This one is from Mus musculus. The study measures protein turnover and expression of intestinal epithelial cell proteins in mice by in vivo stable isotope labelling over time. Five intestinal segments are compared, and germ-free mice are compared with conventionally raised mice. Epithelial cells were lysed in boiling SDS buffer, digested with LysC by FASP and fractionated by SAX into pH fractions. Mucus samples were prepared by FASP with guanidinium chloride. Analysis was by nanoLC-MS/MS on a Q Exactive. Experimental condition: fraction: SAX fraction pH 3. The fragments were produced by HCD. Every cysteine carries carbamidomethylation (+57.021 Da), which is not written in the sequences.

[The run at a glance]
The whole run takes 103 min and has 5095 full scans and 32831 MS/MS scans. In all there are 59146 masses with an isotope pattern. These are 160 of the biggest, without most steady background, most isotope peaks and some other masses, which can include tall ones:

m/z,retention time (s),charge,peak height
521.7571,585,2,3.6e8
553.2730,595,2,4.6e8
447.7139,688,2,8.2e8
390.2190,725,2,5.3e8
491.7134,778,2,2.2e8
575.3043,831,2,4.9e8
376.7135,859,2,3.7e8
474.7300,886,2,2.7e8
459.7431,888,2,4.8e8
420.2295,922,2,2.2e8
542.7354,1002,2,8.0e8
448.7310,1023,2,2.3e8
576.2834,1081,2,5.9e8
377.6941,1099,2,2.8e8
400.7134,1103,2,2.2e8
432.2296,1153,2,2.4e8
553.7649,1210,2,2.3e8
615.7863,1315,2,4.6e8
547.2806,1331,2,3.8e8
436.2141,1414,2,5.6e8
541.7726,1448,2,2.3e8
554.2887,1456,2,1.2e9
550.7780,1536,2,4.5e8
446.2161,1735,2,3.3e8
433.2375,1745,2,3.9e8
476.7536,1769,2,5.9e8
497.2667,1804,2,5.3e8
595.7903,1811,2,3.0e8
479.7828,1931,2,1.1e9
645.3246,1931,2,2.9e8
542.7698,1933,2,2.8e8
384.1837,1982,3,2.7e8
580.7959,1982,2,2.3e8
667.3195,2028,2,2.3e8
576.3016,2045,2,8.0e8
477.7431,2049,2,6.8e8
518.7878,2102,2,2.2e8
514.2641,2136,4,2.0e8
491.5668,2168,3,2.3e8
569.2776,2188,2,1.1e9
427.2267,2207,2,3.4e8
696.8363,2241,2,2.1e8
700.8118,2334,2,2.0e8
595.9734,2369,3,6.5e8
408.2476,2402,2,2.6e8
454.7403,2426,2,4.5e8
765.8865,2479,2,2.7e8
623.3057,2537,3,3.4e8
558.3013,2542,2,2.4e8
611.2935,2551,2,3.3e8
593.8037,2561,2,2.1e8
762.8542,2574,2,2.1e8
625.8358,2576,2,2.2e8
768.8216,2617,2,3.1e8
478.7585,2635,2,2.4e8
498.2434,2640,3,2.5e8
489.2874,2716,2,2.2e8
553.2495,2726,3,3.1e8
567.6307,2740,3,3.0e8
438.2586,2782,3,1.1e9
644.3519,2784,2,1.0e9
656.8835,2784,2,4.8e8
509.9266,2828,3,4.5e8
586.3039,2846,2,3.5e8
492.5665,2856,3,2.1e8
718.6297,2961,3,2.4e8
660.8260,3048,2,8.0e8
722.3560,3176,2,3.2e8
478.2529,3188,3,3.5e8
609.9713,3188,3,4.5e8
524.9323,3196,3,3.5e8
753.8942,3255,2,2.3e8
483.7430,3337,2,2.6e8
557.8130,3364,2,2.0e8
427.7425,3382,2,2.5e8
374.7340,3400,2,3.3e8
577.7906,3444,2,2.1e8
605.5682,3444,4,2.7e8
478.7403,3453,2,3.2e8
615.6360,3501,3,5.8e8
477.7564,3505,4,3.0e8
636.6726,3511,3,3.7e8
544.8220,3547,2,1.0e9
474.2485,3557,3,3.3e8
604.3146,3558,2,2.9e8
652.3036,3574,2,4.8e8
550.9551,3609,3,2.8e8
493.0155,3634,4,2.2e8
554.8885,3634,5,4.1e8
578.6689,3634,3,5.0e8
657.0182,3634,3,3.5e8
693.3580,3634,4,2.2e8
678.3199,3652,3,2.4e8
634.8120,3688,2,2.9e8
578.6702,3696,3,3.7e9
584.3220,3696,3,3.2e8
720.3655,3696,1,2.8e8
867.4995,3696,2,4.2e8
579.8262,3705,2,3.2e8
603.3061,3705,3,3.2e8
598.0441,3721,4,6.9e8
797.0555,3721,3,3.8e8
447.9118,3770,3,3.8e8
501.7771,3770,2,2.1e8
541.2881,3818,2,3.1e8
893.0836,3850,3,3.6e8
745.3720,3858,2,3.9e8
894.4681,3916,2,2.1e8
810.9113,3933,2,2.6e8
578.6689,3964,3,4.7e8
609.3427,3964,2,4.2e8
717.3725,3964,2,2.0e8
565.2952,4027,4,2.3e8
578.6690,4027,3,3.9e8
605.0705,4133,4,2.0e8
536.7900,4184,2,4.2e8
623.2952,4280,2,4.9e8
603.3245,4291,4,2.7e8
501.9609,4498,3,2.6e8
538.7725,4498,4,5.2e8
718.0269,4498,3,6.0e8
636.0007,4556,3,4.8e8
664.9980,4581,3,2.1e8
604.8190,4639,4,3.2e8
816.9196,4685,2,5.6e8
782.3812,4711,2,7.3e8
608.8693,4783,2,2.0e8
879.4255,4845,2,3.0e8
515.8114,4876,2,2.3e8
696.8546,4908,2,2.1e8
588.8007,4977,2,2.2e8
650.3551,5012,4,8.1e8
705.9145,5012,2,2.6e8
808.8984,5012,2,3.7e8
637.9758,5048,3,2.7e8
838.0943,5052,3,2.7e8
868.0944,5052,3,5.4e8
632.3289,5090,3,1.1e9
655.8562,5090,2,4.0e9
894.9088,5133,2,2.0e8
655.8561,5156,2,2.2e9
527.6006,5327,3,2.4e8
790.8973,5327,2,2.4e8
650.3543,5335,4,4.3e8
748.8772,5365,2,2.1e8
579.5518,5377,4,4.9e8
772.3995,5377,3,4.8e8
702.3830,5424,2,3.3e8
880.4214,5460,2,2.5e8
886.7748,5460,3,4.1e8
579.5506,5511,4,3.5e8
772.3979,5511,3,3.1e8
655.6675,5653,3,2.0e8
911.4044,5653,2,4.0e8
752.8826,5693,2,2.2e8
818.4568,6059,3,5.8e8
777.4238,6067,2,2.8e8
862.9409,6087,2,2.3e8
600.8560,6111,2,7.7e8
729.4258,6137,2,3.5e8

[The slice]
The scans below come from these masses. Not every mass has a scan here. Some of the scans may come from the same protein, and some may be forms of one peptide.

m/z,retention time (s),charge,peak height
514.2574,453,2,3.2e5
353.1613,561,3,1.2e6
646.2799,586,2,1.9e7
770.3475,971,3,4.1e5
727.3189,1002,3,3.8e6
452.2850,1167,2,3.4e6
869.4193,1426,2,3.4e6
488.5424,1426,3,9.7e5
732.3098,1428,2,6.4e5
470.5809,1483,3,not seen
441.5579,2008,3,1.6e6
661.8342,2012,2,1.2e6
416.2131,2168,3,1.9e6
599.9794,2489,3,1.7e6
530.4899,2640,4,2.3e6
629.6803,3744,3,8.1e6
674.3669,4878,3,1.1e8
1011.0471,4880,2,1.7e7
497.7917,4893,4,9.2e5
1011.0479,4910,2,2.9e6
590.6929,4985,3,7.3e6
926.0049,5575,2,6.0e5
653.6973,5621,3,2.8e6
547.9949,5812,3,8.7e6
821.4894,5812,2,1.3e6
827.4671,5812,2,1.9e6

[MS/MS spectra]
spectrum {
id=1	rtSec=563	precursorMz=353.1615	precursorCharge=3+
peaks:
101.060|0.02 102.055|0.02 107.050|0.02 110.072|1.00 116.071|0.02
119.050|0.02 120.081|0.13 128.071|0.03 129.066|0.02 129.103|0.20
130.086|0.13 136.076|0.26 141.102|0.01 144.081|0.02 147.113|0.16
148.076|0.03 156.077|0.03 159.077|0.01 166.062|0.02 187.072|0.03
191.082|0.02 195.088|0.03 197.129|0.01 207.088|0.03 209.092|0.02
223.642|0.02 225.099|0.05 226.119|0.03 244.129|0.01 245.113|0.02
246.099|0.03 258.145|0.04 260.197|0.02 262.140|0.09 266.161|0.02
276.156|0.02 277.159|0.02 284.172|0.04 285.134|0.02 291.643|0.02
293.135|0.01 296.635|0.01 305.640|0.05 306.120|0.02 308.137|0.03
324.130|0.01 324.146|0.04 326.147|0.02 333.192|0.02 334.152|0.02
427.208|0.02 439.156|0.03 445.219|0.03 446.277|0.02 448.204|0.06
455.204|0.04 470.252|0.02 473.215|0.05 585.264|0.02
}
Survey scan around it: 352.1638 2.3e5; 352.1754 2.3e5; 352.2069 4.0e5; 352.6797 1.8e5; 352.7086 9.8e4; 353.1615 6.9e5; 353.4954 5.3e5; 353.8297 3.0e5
Proposed peptides:
- HSTFHGEDK (near certain)
From: Stromal interaction molecule 1 (Stim1, P70302)
Ions assigned:
| m/z | ion |
|---|---|
| 102.055 | E immonium |
| 110.072 | H immonium |
| 120.081 | F immonium |
| 129.103 | y1-H2O |
| 130.086 | y1-NH3 |
| 147.113 | y1 |
| 159.077 | internal GE-CO |
| 187.072 | internal GE |
| 195.088 | internal HG |
| 207.088 | b2-H2O |
| 225.099 | b2 |
| 244.129 | y2-H2O |
| 245.113 | y2-NH3 |
| 262.140 | y2 |
| 285.134 | internal FH |
| 293.135 | y5(2+) |
| 296.635 | b5-H2O(2+) |
| 305.640 | b5(2+) |
| 306.120 | internal HGE-H2O |
| 308.137 | b3-H2O |
| 324.130 | internal HGE |
| 326.147 | b3 |
| 334.152 | b6(2+) |
| 439.156 | internal HGED |
| 445.219 | a4 |
| 448.204 | y4 |
| 455.204 | b4-H2O |
| 473.215 | b4 |
| 585.264 | y5 |

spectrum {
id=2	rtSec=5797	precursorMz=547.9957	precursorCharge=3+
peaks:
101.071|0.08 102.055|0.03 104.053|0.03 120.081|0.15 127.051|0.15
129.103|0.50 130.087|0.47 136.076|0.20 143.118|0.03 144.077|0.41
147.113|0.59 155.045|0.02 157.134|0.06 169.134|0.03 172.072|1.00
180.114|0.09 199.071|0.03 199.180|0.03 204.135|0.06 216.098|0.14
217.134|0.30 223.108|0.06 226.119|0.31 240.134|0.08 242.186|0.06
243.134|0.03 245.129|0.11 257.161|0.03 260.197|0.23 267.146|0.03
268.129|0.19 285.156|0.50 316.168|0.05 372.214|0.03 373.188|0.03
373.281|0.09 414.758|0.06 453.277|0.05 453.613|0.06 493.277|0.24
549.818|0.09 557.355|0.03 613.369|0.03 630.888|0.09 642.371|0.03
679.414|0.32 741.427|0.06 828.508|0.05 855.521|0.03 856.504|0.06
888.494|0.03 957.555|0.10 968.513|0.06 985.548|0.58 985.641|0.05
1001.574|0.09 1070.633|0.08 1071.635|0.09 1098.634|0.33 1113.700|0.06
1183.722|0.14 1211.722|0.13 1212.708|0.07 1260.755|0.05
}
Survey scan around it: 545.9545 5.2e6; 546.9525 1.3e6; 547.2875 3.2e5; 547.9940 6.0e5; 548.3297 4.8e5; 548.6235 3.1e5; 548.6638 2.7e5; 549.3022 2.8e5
Proposed peptides:
- NGIPFQLRTIELLK (near certain)
From: Glutathione S-transferase theta-3 (Gstt3, Q99L20)
Ions assigned:
| m/z | ion |
|---|---|
| 101.071 | Q immonium |
| 102.055 | E immonium |
| 120.081 | F immonium |
| 129.103 | y1-H2O |
| 130.087 | y1-NH3 |
| 144.077 | a2 |
| 147.113 | y1 |
| 155.045 | b2-NH3 |
| 172.072 | b2 |
| 217.134 | internal PF-CO |
| 242.186 | y2-H2O |
| 243.134 | internal IE |
| 245.129 | internal PF |
| 257.161 | a3 |
| 260.197 | y2 |
| 267.146 | b3-H2O |
| 268.129 | b3-NH3 |
| 285.156 | b3 |
| 373.188 | internal PFQ |
| 373.281 | y3 |
| 453.277 | y11(3+) |
| 453.613 | y11(3+) 13C |
| 557.355 | y9(2+) |
| 630.888 | y10(2+) |
| 642.371 | internal PFQLR |
| 679.414 | y11(2+) |
| 985.641 | y8 |
| 1113.700 | y9 |

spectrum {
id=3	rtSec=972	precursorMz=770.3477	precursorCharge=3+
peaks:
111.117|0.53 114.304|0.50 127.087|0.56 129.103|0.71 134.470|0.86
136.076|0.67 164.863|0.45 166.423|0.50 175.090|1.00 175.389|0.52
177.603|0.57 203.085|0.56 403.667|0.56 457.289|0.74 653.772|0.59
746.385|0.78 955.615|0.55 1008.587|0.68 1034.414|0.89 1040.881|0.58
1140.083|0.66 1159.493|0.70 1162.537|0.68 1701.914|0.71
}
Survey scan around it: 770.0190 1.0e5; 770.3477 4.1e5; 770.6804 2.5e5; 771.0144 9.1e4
Proposed peptides:
- KAMAEEDN(deam)GSIGEETDSSPGRK (toss-up)
From: Stromal interaction molecule 1 (Stim1, P70302), if the peptide is right
Ions assigned:
| m/z | ion |
|---|---|
| 129.103 | y1-H2O |
| 457.289 | y4 |
| 746.385 | y7 |
| 1034.414 | b10 |
| 1162.537 | y11 |

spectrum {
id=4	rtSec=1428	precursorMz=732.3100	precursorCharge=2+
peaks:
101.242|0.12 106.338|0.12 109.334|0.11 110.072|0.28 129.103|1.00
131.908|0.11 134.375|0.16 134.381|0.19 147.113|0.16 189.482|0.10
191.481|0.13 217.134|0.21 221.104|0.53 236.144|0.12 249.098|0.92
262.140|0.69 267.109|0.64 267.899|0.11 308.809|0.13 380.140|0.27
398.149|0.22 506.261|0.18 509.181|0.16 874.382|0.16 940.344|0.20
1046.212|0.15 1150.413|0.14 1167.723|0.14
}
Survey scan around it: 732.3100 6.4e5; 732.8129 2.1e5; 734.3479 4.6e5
Proposed peptides:
- EHMEETSNPFKD (very likely)
From: N-acetylglucosamine-1-phosphodiester alpha-N-acetylglucosaminidase (Nagpa, Q8BJ48)
Ions assigned:
| m/z | ion |
|---|---|
| 110.072 | H immonium |
| 249.098 | b2-H2O |
| 262.140 | y2 |
| 267.109 | b2 |
| 380.140 | b3-H2O |
| 398.149 | b3 |
| 506.261 | y4 |
| 509.181 | b4-H2O |
| 940.344 | b8-H2O |

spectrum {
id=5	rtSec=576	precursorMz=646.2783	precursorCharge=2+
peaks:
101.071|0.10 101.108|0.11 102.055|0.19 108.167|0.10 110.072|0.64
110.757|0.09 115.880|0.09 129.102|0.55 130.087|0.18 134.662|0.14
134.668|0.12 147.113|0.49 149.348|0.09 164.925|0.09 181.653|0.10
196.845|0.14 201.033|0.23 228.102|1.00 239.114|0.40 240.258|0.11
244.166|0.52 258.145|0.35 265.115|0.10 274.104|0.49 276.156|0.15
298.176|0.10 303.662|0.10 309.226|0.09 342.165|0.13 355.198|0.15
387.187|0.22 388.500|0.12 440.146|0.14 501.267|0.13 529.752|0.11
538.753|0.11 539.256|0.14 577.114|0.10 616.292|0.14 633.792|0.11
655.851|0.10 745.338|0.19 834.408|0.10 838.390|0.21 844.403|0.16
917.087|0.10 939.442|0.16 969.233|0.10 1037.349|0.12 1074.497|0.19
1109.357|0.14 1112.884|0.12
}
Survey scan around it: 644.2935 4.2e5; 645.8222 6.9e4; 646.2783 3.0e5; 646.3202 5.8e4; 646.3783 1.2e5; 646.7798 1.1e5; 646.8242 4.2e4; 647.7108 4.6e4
Proposed peptides:
- GCTEVEDQEPK (near certain)
From: CD177 antigen (Cd177, Q8R2S8)
Ions assigned:
| m/z | ion |
|---|---|
| 101.071 | Q immonium |
| 101.108 | K immonium |
| 102.055 | E immonium |
| 129.102 | y1-H2O |
| 130.087 | y1-NH3 |
| 147.113 | y1 |
| 244.166 | y2 |
| 355.198 | y3-H2O |
| 501.267 | y4 |
| 616.292 | y5 |
| 745.338 | y6 |
| 844.403 | y7 |
| 1074.497 | y9 |

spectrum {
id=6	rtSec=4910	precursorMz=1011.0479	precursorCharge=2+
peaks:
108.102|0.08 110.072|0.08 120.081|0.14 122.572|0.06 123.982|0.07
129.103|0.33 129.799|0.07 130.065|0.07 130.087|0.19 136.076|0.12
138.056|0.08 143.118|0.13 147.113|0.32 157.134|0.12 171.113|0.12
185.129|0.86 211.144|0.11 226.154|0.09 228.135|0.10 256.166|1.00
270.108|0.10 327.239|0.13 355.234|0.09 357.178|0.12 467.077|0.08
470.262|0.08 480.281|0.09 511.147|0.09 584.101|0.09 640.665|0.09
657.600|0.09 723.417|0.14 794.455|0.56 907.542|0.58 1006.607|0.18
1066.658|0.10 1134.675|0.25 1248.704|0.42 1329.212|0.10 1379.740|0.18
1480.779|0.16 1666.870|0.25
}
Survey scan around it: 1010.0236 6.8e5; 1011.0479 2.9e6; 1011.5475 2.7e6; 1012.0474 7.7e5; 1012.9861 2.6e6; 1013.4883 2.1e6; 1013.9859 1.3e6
Proposed peptides:
- LAAVDATMNQVLASRYGIK (near certain)
From: a variant or close relative of Protein disulfide-isomerase A6 (Pdia6, Q922R8)
Ions assigned:
| m/z | ion |
|---|---|
| 129.103 | y1-H2O |
| 130.087 | y1-NH3 |
| 136.076 | Y immonium |
| 143.118 | internal AV-CO |
| 147.113 | y1 |
| 157.134 | a2 |
| 171.113 | internal AV |
| 185.129 | b2 |
| 228.135 | internal QV |
| 256.166 | b3 |
| 327.239 | a4 |
| 355.234 | b4 |
| 357.178 | internal AAVD |
| 470.262 | b5 |
| 480.281 | y4 |
| 723.417 | y6 |
| 794.455 | y7 |
| 907.542 | y8 |
| 1006.607 | y9 |
| 1134.675 | y10 |
| 1248.704 | y11 |
| 1379.740 | y12 |
| 1480.779 | y13 |
| 1666.870 | y15 |

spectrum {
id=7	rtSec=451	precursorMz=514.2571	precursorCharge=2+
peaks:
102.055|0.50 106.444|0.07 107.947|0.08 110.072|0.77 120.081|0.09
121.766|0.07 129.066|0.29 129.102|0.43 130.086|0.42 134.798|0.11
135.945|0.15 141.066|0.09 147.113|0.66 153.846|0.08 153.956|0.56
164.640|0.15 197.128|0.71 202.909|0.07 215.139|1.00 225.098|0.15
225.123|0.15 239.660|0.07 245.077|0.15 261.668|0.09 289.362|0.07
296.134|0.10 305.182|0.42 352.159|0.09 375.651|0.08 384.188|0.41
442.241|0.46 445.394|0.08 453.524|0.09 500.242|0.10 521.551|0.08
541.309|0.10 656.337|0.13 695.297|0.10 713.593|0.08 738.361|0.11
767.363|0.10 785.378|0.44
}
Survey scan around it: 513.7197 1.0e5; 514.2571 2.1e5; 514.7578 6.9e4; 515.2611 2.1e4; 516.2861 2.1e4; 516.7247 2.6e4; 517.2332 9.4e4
Proposed peptides:
- ELEDVHSAK (near certain)
From: Elongator complex protein 4 (Elp4, Q9ER73)
Ions assigned:
| m/z | ion |
|---|---|
| 102.055 | a1 |
| 110.072 | H immonium |
| 129.102 | y1-H2O |
| 130.086 | y1-NH3 |
| 147.113 | y1 |
| 215.139 | a2 |
| 225.098 | internal HS |
| 225.123 | b2-H2O |
| 245.077 | internal ED |
| 296.134 | internal HSA |
| 305.182 | y3 |
| 352.159 | internal DVH |
| 384.188 | y7-H2O(2+) |
| 442.241 | y4 |
| 541.309 | y5 |
| 656.337 | y6 |
| 767.363 | y7-H2O |
| 785.378 | y7 |

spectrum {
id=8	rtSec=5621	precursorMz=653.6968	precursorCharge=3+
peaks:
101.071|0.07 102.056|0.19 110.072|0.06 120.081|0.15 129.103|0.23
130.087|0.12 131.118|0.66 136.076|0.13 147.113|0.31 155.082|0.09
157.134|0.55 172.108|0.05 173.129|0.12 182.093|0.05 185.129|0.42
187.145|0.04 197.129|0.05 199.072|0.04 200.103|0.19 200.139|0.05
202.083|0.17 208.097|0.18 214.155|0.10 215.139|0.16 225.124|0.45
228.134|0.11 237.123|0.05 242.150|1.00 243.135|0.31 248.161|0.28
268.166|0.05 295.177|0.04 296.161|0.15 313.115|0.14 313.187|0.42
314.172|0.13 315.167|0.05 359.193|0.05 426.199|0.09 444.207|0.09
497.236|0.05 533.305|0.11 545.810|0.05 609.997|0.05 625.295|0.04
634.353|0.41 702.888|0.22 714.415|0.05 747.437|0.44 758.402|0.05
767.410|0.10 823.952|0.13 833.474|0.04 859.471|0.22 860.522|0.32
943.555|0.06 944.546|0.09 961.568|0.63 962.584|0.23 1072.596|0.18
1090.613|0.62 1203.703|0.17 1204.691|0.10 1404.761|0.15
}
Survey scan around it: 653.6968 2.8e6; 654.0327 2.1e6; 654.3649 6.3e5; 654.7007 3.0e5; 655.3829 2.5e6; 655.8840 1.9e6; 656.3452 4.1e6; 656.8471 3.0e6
Proposed peptides:
- IQALESNLETLLTRETK (near certain)
From: TBC1 domain family member 4 (Tbc1d4, Q8BYJ6)
Ions assigned:
| m/z | ion |
|---|---|
| 101.071 | Q immonium |
| 102.056 | E immonium |
| 129.103 | y1-H2O |
| 130.087 | y1-NH3 |
| 147.113 | y1 |
| 157.134 | internal AL-CO |
| 172.108 | internal QA-CO |
| 185.129 | internal AL |
| 187.145 | internal TL-CO |
| 197.129 | internal TL-H2O |
| 200.103 | internal QA |
| 200.139 | internal NL-CO |
| 202.083 | internal SN |
| 214.155 | a2 |
| 215.139 | internal TL |
| 225.124 | b2-NH3 |
| 228.134 | internal NL |
| 242.150 | b2 |
| 243.135 | internal LE |
| 248.161 | y2 |
| 295.177 | b3-H2O |
| 296.161 | b3-NH3 |
| 313.187 | b3 |
| 314.172 | internal ALE |
| 315.167 | internal SNL |
| 359.193 | y3-H2O |
| 444.207 | internal LESN |
| 533.305 | y4 |
| 545.810 | y9(2+) |
| 634.353 | y5 |
| 702.888 | y12(2+) |
| 747.437 | y6 |
| 758.402 | y13-H2O(2+) |
| 767.410 | y13(2+) |
| 823.952 | y14(2+) |
| 859.471 | y15(2+) |
| 860.522 | y7 |
| 943.555 | y8-H2O |
| 944.546 | y8-NH3 |
| 961.568 | y8 |
| 1072.596 | y9-H2O |
| 1090.613 | y9 |
| 1203.703 | y10 |
| 1404.761 | y12 |

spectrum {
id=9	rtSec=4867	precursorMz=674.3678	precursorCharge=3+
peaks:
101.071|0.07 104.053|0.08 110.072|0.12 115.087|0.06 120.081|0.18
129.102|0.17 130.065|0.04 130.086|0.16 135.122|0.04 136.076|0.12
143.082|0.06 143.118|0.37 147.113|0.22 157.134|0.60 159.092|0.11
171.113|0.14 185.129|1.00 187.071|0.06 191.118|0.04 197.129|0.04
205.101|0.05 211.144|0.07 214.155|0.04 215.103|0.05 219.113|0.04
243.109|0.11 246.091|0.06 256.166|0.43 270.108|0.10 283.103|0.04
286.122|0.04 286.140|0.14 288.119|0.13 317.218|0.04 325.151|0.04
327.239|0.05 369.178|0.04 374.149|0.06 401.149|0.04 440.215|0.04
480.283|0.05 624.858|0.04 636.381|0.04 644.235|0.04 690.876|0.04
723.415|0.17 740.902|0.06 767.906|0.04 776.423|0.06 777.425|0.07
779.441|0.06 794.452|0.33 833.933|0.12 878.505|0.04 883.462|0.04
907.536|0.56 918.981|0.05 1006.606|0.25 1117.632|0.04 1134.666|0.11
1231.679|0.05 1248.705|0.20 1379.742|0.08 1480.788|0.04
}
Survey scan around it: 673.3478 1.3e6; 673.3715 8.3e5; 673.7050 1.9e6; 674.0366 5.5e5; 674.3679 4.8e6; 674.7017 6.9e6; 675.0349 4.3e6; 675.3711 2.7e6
Same neutral mass as scan 6, at another charge. Recurring here: scan 6's y6, y7, y8, y9, y10, y11, y12 and y13.
Proposed peptides:
- LAAVDATMNQVLASRYGIK (near certain)
From: a variant or close relative of Protein disulfide-isomerase A6 (Pdia6, Q922R8)
Ions assigned:
| m/z | ion |
|---|---|
| 101.071 | Q immonium |
| 104.053 | M immonium |
| 115.087 | internal AA-CO |
| 129.102 | y1-H2O |
| 130.086 | y1-NH3 |
| 136.076 | Y immonium |
| 143.082 | internal AA |
| 143.118 | internal AV-CO |
| 147.113 | y1 |
| 157.134 | a2 |
| 171.113 | internal AV |
| 185.129 | b2 |
| 187.071 | internal DA |
| 215.103 | internal VD |
| 243.109 | internal NQ |
| 246.091 | internal MN |
| 256.166 | b3 |
| 270.108 | internal DAT-H2O |
| 286.140 | internal AVD |
| 288.119 | internal DAT |
| 317.218 | y3 |
| 374.149 | internal MNQ |
| 480.283 | y4 |
| 624.858 | y11(2+) |
| 636.381 | y5 |
| 723.415 | y6 |
| 740.902 | y13(2+) |
| 767.906 | y14-NH3(2+) |
| 776.423 | y14(2+) |
| 777.425 | y7-NH3 |
| 794.452 | y7 |
| 833.933 | y15(2+) |
| 883.462 | y16(2+) |
| 907.536 | y8 |
| 918.981 | y17(2+) |
| 1006.606 | y9 |
| 1117.632 | y10-NH3 |
| 1134.666 | y10 |
| 1231.679 | y11-NH3 |
| 1248.705 | y11 |
| 1379.742 | y12 |
| 1480.788 | y13 |

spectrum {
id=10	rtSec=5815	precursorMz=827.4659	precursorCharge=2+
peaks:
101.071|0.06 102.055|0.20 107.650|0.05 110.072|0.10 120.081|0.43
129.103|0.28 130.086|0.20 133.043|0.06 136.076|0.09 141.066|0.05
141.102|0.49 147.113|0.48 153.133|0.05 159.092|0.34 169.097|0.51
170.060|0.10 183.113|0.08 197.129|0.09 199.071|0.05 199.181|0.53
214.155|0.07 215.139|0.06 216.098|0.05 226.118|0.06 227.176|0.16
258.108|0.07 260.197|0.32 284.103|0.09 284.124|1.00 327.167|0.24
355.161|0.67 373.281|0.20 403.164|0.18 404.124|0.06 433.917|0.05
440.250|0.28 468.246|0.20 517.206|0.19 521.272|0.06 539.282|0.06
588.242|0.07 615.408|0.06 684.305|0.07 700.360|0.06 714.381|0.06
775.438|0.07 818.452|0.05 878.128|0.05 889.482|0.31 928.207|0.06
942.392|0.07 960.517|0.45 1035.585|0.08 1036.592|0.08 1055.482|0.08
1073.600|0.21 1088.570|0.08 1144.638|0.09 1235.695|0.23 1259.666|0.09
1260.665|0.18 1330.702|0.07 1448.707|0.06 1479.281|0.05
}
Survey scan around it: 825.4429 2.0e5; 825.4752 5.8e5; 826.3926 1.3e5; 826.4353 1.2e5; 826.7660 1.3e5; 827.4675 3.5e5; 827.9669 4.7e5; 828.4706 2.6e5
Proposed peptides:
- LLPADALANCELLLK (near certain)
From: TBC1 domain family member 4 (Tbc1d4, Q8BYJ6)
Ions assigned:
| m/z | ion |
|---|---|
| 102.055 | E immonium |
| 129.103 | y1-H2O |
| 130.086 | y1-NH3 |
| 133.043 | C(cam) immonium |
| 147.113 | y1 |
| 199.181 | a2 |
| 227.176 | b2 |
| 258.108 | internal ADA |
| 260.197 | y2 |
| 284.124 | internal PAD |
| 355.161 | internal PADA |
| 373.281 | y3 |
| 403.164 | internal CEL |
| 404.124 | internal NCE |
| 468.246 | internal PADAL |
| 517.206 | internal NCEL |
| 539.282 | internal PADALA |
| 615.408 | y5 |
| 714.381 | y13(2+) |
| 775.438 | y6 |
| 818.452 | precursor-H2O(2+) |
| 889.482 | y7 |
| 960.517 | y8 |
| 1073.600 | y9 |
| 1144.638 | y10 |
| 1259.666 | y11 |
| 1330.702 | y12 |

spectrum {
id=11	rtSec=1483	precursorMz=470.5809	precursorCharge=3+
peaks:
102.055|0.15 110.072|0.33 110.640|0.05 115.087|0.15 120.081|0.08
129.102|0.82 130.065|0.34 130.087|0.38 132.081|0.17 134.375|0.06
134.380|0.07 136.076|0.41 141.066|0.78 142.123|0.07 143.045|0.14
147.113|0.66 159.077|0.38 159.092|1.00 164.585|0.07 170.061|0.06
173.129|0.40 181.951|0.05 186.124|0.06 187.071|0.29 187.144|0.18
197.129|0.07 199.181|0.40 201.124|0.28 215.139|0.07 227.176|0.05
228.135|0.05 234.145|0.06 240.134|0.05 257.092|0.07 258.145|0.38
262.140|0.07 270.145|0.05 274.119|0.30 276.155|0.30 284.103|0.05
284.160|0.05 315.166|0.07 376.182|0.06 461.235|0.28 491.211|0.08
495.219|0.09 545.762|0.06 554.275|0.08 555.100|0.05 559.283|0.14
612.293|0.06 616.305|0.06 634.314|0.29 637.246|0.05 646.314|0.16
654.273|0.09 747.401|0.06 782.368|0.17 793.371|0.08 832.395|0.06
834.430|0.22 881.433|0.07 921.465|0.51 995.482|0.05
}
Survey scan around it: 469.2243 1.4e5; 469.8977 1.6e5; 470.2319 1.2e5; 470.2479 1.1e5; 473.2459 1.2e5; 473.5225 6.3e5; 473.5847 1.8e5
Proposed peptides:
- LTSLNVKYN(deam)NDK (likely)
- LTSLNVKYNN(deam)DK (long shot)
From: Polypyrimidine tract-binding protein 1 (Ptbp1, P17225) (or a close relative)
Ions assigned (top candidate):
| m/z | ion |
|---|---|
| 129.102 | y1-H2O |
| 130.087 | y1-NH3 |
| 136.076 | Y immonium |
| 147.113 | y1 |
| 187.144 | a2 |
| 197.129 | b2-H2O |
| 215.139 | b2 |
| 262.140 | y2 |
| 284.160 | b3-H2O |
| 315.166 | internal SLN |
| 376.182 | y3 |
| 491.211 | y4 |
| 637.246 | y5-NH3 |
| 654.273 | y5 |
| 782.368 | y6 |
| 881.433 | y7 |
| 995.482 | y8 |

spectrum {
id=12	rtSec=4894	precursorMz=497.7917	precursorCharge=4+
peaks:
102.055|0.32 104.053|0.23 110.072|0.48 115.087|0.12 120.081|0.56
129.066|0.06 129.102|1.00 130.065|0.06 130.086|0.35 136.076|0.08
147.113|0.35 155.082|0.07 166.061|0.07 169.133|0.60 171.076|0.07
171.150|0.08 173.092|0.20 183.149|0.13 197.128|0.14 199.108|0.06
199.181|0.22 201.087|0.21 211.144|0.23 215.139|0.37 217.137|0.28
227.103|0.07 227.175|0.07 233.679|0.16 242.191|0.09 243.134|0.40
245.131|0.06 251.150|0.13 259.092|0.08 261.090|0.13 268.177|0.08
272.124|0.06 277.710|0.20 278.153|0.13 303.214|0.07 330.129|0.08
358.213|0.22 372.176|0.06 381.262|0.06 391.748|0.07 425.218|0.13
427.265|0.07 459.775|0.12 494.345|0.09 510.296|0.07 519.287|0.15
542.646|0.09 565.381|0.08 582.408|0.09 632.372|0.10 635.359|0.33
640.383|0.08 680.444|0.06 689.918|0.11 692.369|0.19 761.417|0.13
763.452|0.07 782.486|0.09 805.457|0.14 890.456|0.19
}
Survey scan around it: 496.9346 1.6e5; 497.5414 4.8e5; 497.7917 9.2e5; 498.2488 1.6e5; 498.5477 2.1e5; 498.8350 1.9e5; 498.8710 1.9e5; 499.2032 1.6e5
Proposed peptides:
- KRLLAAEAEELKPLFMK selected as M+1 (near certain)
From: Sterol O-acyltransferase 1 (Soat1, Q61263)
Ions assigned:
| m/z | ion |
|---|---|
| 102.055 | E immonium |
| 104.053 | M immonium |
| 120.081 | F immonium |
| 129.102 | y1-H2O |
| 130.086 | y1-NH3 |
| 147.113 | y1 |
| 268.177 | b2-NH3 |
| 272.124 | internal AAE |
| 278.153 | y2 |
| 330.129 | internal EAE |
| 358.213 | internal PLF |
| 372.176 | internal EEL |
| 381.262 | b3-NH3 |
| 391.748 | b7(2+) |
| 425.218 | y3 |
| 427.265 | b8(2+) |
| 494.345 | b4-NH3 |
| 565.381 | b5-NH3 |
| 582.408 | b5 |
| 635.359 | y5 |
| 763.452 | y6 |
| 782.486 | b7 |

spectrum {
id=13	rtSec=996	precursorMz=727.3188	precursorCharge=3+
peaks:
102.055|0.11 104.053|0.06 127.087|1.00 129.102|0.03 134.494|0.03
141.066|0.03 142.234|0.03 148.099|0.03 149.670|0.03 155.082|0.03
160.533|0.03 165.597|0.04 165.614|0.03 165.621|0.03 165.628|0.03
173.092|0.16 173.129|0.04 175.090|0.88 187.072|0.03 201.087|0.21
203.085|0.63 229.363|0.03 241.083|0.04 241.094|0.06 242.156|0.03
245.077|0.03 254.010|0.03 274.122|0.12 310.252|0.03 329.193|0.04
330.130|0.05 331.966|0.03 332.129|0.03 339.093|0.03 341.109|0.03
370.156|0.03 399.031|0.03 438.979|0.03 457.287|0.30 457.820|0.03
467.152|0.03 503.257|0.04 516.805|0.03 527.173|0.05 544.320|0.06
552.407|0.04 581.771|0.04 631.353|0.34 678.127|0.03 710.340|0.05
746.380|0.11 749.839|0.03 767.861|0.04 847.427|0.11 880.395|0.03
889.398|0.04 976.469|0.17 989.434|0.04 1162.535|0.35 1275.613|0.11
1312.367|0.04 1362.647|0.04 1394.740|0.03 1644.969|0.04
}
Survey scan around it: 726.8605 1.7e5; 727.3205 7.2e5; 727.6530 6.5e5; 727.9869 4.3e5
Proposed peptides:
- AMAEEDNGSIGEETDSSPGRK (near certain)
From: Stromal interaction molecule 1 (Stim1, P70302)
Ions assigned:
| m/z | ion |
|---|---|
| 102.055 | E immonium |
| 104.053 | M immonium |
| 127.087 | internal PG-CO |
| 129.102 | y1-H2O |
| 155.082 | internal PG |
| 173.092 | internal AE-CO |
| 175.090 | a2 |
| 187.072 | internal GE |
| 201.087 | internal AE |
| 203.085 | b2 |
| 245.077 | internal ED |
| 274.122 | b3 |
| 330.130 | internal AEE |
| 332.129 | internal MAE |
| 457.287 | y4 |
| 544.320 | y5 |
| 581.771 | y11(2+) |
| 631.353 | y6 |
| 710.340 | y14(2+) |
| 746.380 | y7 |
| 847.427 | y8 |
| 880.395 | y17-H2O(2+) |
| 889.398 | y17(2+) |
| 976.469 | y9 |
| 989.434 | y19(2+) |
| 1162.535 | y11 |
| 1275.613 | y12 |
| 1362.647 | y13 |

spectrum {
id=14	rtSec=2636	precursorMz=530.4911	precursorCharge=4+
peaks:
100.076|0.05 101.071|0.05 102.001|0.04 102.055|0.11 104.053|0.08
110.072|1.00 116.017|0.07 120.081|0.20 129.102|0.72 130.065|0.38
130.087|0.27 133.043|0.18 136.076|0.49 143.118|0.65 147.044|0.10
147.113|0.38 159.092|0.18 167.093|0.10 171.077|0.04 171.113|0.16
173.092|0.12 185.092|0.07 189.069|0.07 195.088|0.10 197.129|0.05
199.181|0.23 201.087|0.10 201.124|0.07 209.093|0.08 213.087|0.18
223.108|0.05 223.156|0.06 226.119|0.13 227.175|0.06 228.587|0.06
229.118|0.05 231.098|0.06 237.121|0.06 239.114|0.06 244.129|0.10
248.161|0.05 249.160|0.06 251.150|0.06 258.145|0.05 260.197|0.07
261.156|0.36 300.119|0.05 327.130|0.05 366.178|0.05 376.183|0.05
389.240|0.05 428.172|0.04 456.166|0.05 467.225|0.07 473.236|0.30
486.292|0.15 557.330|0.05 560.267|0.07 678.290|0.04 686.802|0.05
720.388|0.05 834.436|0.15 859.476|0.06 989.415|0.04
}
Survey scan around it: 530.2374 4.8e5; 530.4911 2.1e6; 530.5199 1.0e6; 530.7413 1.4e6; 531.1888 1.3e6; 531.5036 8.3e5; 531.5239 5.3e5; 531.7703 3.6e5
Proposed peptides: not identified

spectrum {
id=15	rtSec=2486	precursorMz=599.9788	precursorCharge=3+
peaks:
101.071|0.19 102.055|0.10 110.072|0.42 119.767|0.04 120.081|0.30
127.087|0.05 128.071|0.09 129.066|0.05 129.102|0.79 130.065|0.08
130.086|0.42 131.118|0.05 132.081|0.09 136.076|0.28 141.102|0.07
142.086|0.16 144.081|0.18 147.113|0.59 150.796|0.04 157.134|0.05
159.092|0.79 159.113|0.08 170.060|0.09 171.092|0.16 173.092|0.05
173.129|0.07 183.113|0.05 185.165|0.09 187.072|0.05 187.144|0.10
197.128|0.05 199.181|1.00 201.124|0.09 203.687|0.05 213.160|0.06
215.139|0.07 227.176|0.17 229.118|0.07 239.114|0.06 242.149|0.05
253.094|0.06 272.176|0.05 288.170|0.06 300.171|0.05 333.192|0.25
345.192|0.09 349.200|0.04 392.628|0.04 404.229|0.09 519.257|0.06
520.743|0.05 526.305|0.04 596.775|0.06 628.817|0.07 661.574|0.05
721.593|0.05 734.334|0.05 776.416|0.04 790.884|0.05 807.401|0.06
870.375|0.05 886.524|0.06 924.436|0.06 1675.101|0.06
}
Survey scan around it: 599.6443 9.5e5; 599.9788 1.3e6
Proposed peptides: unknown

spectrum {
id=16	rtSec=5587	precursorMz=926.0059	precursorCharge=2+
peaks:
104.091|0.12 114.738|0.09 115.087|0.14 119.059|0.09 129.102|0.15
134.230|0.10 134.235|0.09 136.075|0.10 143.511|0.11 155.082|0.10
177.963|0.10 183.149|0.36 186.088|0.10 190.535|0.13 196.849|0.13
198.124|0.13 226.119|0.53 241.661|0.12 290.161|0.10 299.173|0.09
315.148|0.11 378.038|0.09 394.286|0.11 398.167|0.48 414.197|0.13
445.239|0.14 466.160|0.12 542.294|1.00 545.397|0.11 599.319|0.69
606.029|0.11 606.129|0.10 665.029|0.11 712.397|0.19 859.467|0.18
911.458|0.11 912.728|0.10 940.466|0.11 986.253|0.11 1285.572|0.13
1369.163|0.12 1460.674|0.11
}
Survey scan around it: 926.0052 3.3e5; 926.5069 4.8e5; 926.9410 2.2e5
Proposed peptides:
- PLPQGDVTALFLGPPGSGK (very likely)
From: Immunity-related GTPase family Q protein (Irgq, Q8VIM9)
Ions assigned:
| m/z | ion |
|---|---|
| 129.102 | y1-H2O |
| 183.149 | a2 |
| 398.167 | internal PQGD |
| 445.239 | y5 |
| 542.294 | y6 |
| 599.319 | y7 |
| 712.397 | y8 |
| 859.467 | y9 |

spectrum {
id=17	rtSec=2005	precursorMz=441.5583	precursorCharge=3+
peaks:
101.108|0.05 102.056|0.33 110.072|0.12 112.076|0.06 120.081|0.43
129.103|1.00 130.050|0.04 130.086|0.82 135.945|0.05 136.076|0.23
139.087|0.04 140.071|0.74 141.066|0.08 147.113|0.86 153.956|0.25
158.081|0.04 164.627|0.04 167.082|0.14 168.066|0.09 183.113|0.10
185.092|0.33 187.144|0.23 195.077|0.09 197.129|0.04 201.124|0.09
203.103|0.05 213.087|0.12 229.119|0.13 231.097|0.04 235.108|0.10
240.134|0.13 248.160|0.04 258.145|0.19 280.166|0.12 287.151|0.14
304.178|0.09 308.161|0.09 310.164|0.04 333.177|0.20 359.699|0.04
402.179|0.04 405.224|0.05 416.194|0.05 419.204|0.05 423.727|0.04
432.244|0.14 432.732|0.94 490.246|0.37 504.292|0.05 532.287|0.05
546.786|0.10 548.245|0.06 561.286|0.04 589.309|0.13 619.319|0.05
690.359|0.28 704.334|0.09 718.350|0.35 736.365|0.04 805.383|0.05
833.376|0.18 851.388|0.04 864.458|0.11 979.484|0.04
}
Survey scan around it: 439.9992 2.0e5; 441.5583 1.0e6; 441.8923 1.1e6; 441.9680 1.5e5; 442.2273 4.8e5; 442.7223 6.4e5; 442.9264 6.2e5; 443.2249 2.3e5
Proposed peptides:
- ETLDFREVGEK (near certain)
From: RAB7A-interacting MON1-CCZ1 complex subunit 1 (Rimoc1, Q8BR90)
Ions assigned:
| m/z | ion |
|---|---|
| 101.108 | K immonium |
| 102.056 | a1 |
| 120.081 | F immonium |
| 129.103 | y1-H2O |
| 130.086 | y1-NH3 |
| 147.113 | y1 |
| 201.124 | internal LD-CO |
| 203.103 | a2 |
| 213.087 | b2-H2O |
| 229.119 | internal LD |
| 231.097 | b2 |
| 258.145 | y2-H2O |
| 304.178 | internal FR |
| 333.177 | y3 |
| 419.204 | internal DFR |
| 423.727 | y7-H2O(2+) |
| 432.244 | y4 |
| 432.732 | y7(2+) |
| 490.246 | y8(2+) |
| 532.287 | internal LDFR |
| 546.786 | y9(2+) |
| 548.245 | internal DFRE |
| 561.286 | y5 |
| 864.458 | y7 |
| 979.484 | y8 |

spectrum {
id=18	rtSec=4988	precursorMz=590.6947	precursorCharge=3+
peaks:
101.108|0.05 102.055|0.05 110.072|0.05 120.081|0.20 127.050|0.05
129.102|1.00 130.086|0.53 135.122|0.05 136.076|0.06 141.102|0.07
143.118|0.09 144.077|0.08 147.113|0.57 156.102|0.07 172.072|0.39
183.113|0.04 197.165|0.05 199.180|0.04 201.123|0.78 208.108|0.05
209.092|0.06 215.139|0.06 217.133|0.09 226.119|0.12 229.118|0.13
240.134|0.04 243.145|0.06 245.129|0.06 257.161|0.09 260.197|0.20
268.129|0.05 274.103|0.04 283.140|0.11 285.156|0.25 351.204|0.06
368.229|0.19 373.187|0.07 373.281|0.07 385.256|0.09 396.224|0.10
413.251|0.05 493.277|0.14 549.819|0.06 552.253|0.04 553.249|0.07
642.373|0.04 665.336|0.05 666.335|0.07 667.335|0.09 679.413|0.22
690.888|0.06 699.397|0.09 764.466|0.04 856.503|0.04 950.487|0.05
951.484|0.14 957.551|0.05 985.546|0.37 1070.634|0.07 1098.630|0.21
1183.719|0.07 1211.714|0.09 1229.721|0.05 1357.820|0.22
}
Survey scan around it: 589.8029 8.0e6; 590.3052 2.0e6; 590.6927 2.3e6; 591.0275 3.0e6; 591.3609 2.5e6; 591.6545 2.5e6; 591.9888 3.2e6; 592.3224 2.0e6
Against scan 2, the neutral mass is about 128.10 Da heavier. Shared peaks include that scan's y1, y2, y3 and y11(2+). Moved by the same mass: scan 2's b3 to 413.251 (b4 here).
Proposed peptides:
- KNGIPFQLRTIELLK (very likely)
From: Glutathione S-transferase theta-3 (Gstt3, Q99L20)
Ions assigned:
| m/z | ion |
|---|---|
| 101.108 | a1 |
| 102.055 | E immonium |
| 120.081 | F immonium |
| 129.102 | y1-H2O |
| 130.086 | y1-NH3 |
| 147.113 | y1 |
| 226.119 | b2-NH3 |
| 243.145 | b2 |
| 260.197 | y2 |
| 283.140 | b3-NH3 |
| 285.156 | internal NGI |
| 373.187 | internal PFQ |
| 373.281 | y3 |
| 385.256 | a4 |
| 396.224 | b4-NH3 |
| 413.251 | b4 |
| 493.277 | b5-NH3 |
| 642.373 | internal PFQLR |
| 679.413 | y11(2+) |
| 690.888 | b12-NH3(2+) |
| 699.397 | b12(2+) |
| 764.466 | y13(2+) |
| 1357.820 | y11 |

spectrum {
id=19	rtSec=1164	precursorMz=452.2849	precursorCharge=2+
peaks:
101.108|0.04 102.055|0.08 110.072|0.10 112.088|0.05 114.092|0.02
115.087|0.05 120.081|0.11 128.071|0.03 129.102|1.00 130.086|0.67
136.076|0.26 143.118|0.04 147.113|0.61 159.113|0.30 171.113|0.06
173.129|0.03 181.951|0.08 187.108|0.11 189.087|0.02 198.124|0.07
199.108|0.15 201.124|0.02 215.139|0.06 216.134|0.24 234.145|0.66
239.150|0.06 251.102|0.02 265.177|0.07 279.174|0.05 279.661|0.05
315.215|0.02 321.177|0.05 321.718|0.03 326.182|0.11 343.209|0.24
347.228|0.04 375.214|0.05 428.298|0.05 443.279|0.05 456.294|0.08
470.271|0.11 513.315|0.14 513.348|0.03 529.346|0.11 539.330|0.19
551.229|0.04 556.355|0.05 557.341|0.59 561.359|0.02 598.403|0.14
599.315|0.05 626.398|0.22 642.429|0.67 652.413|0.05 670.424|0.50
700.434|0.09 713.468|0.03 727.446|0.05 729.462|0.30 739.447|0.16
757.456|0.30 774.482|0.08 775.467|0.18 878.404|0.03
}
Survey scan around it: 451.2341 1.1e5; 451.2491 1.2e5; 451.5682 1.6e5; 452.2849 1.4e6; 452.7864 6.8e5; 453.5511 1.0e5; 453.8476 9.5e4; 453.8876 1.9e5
Proposed peptides:
- SVRITLSK (near certain)
From: Polypyrimidine tract-binding protein 1 (Ptbp1, P17225)
Ions assigned:
| m/z | ion |
|---|---|
| 101.108 | K immonium |
| 112.088 | R-NH3 immonium |
| 129.102 | y1-H2O |
| 130.086 | y1-NH3 |
| 147.113 | y1 |
| 159.113 | a2 |
| 173.129 | internal LS-CO |
| 187.108 | b2 |
| 201.124 | internal LS |
| 215.139 | internal IT |
| 216.134 | y2-H2O |
| 234.145 | y2 |
| 279.174 | b5(2+) |
| 315.215 | a3 |
| 326.182 | b3-NH3 |
| 343.209 | b3 |
| 347.228 | y3 |
| 428.298 | a4 |
| 443.279 | precursor-H2O(2+) |
| 456.294 | b4 |
| 529.346 | a5 |
| 539.330 | b5-H2O |
| 557.341 | b5 |
| 561.359 | y5 |
| 642.429 | a6 |
| 652.413 | b6-H2O |
| 670.424 | b6 |
| 700.434 | y6-NH3 |
| 729.462 | a7 |
| 739.447 | b7-H2O |
| 757.456 | b7 |

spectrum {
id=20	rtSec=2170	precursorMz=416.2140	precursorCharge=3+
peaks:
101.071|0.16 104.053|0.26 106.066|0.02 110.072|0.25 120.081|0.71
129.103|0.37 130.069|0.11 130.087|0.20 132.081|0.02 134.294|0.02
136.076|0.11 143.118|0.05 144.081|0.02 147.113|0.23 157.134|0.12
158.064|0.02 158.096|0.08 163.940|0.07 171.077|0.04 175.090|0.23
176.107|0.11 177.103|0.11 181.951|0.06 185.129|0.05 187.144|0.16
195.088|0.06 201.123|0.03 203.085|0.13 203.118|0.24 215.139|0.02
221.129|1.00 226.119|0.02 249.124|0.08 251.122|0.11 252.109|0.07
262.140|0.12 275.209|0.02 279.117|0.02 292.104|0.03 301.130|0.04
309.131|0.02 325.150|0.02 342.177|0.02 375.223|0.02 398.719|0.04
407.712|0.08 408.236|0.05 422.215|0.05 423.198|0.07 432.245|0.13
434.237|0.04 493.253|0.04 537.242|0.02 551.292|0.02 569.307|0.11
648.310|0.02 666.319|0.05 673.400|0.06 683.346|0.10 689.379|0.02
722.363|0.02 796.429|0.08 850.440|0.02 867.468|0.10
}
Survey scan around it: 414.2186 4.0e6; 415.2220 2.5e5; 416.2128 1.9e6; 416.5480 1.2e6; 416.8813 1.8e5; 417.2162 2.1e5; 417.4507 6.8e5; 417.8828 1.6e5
Proposed peptides:
- TFMALNHGLDK (near certain)
From: Stromal interaction molecule 1 (Stim1, P70302)
Ions assigned:
| m/z | ion |
|---|---|
| 104.053 | M immonium |
| 110.072 | H immonium |
| 120.081 | F immonium |
| 129.103 | y1-H2O |
| 130.087 | y1-NH3 |
| 147.113 | y1 |
| 157.134 | internal AL-CO |
| 175.090 | internal MA-CO |
| 185.129 | internal AL |
| 195.088 | internal HG |
| 203.085 | internal MA |
| 221.129 | a2 |
| 249.124 | b2 |
| 251.122 | internal FM-CO |
| 252.109 | internal NH |
| 262.140 | y2 |
| 279.117 | internal FM |
| 309.131 | internal NHG |
| 342.177 | y6(2+) |
| 375.223 | y3 |
| 398.719 | y7(2+) |
| 422.215 | internal LNHG |
| 423.198 | internal HGLD |
| 432.245 | y4 |
| 434.237 | y8(2+) |
| 493.253 | b9(2+) |
| 551.292 | y5-H2O |
| 569.307 | y5 |
| 666.319 | y6-NH3 |
| 683.346 | y6 |
| 796.429 | y7 |
| 850.440 | y8-NH3 |
| 867.468 | y8 |

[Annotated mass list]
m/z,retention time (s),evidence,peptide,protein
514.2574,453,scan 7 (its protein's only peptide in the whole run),ELEDVHSAK,Elp4 (rests on one peptide)
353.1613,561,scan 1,HSTFHGEDK,Stim1
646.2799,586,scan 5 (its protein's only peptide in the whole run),GCTEVEDQEPK,Cd177 (rests on one peptide)
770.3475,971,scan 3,KAMAEEDN(deam)GSIGEETDSSPGRK (uncertain),"Stim1, if the peptide is right"
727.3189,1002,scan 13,AMAEEDNGSIGEETDSSPGRK,Stim1
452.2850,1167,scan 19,SVRITLSK,Ptbp1
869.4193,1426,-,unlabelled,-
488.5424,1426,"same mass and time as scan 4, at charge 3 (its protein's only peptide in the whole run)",EHMEETSNPFKD,Nagpa (rests on one peptide)
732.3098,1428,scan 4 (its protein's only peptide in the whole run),EHMEETSNPFKD,Nagpa (rests on one peptide)
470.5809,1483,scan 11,LTSLNVKYN(deam)NDK (site uncertain),Ptbp1 (or a close relative)
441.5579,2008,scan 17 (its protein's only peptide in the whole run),ETLDFREVGEK,Rimoc1 (rests on one peptide)
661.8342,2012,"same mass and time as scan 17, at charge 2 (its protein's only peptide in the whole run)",ETLDFREVGEK,Rimoc1 (rests on one peptide)
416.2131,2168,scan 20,TFMALNHGLDK,Stim1
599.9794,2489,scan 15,unlabelled,-
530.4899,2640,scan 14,unlabelled,-
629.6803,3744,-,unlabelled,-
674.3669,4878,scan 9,LAAVDATMNQVLASRYGIK,a variant or close relative of Pdia6
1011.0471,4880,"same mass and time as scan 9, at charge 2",LAAVDATMNQVLASRYGIK,a variant or close relative of Pdia6
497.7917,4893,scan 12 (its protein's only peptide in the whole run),KRLLAAEAEELKPLFMK selected as M+1,Soat1 (rests on one peptide)
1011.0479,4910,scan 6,LAAVDATMNQVLASRYGIK,a variant or close relative of Pdia6
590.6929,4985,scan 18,KNGIPFQLRTIELLK,Gstt3
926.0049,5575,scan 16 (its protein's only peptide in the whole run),PLPQGDVTALFLGPPGSGK,Irgq (rests on one peptide)
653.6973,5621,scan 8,IQALESNLETLLTRETK,Tbc1d4
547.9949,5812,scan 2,NGIPFQLRTIELLK,Gstt3
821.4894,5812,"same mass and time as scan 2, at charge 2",NGIPFQLRTIELLK,Gstt3
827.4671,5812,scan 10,LLPADALANCELLLK,Tbc1d4

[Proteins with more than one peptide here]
- Scans 1, 13 and 20: 3 peptides of Stromal interaction molecule 1 (Stim1, P70302). These scans cover residues 105-113, 582-592 and 652-672 of its 685 residues. Scan 3 may belong here too.
- Scans 2 and 18: 2 peptides of Glutathione S-transferase theta-3 (Gstt3, Q99L20). These scans cover residues 23-37 of its 241 residues.
- Scans 8 and 10: 2 peptides of TBC1 domain family member 4 (Tbc1d4, Q8BYJ6). These scans cover residues 1236-1252 and 1277-1291 of its 1307 residues.
- Scans 11 and 19: 2 peptides of Polypyrimidine tract-binding protein 1 (Ptbp1, P17225). These scans cover residues 259-270 and 427-434 of its 555 residues. 1 of the peptides could also come from a close relative.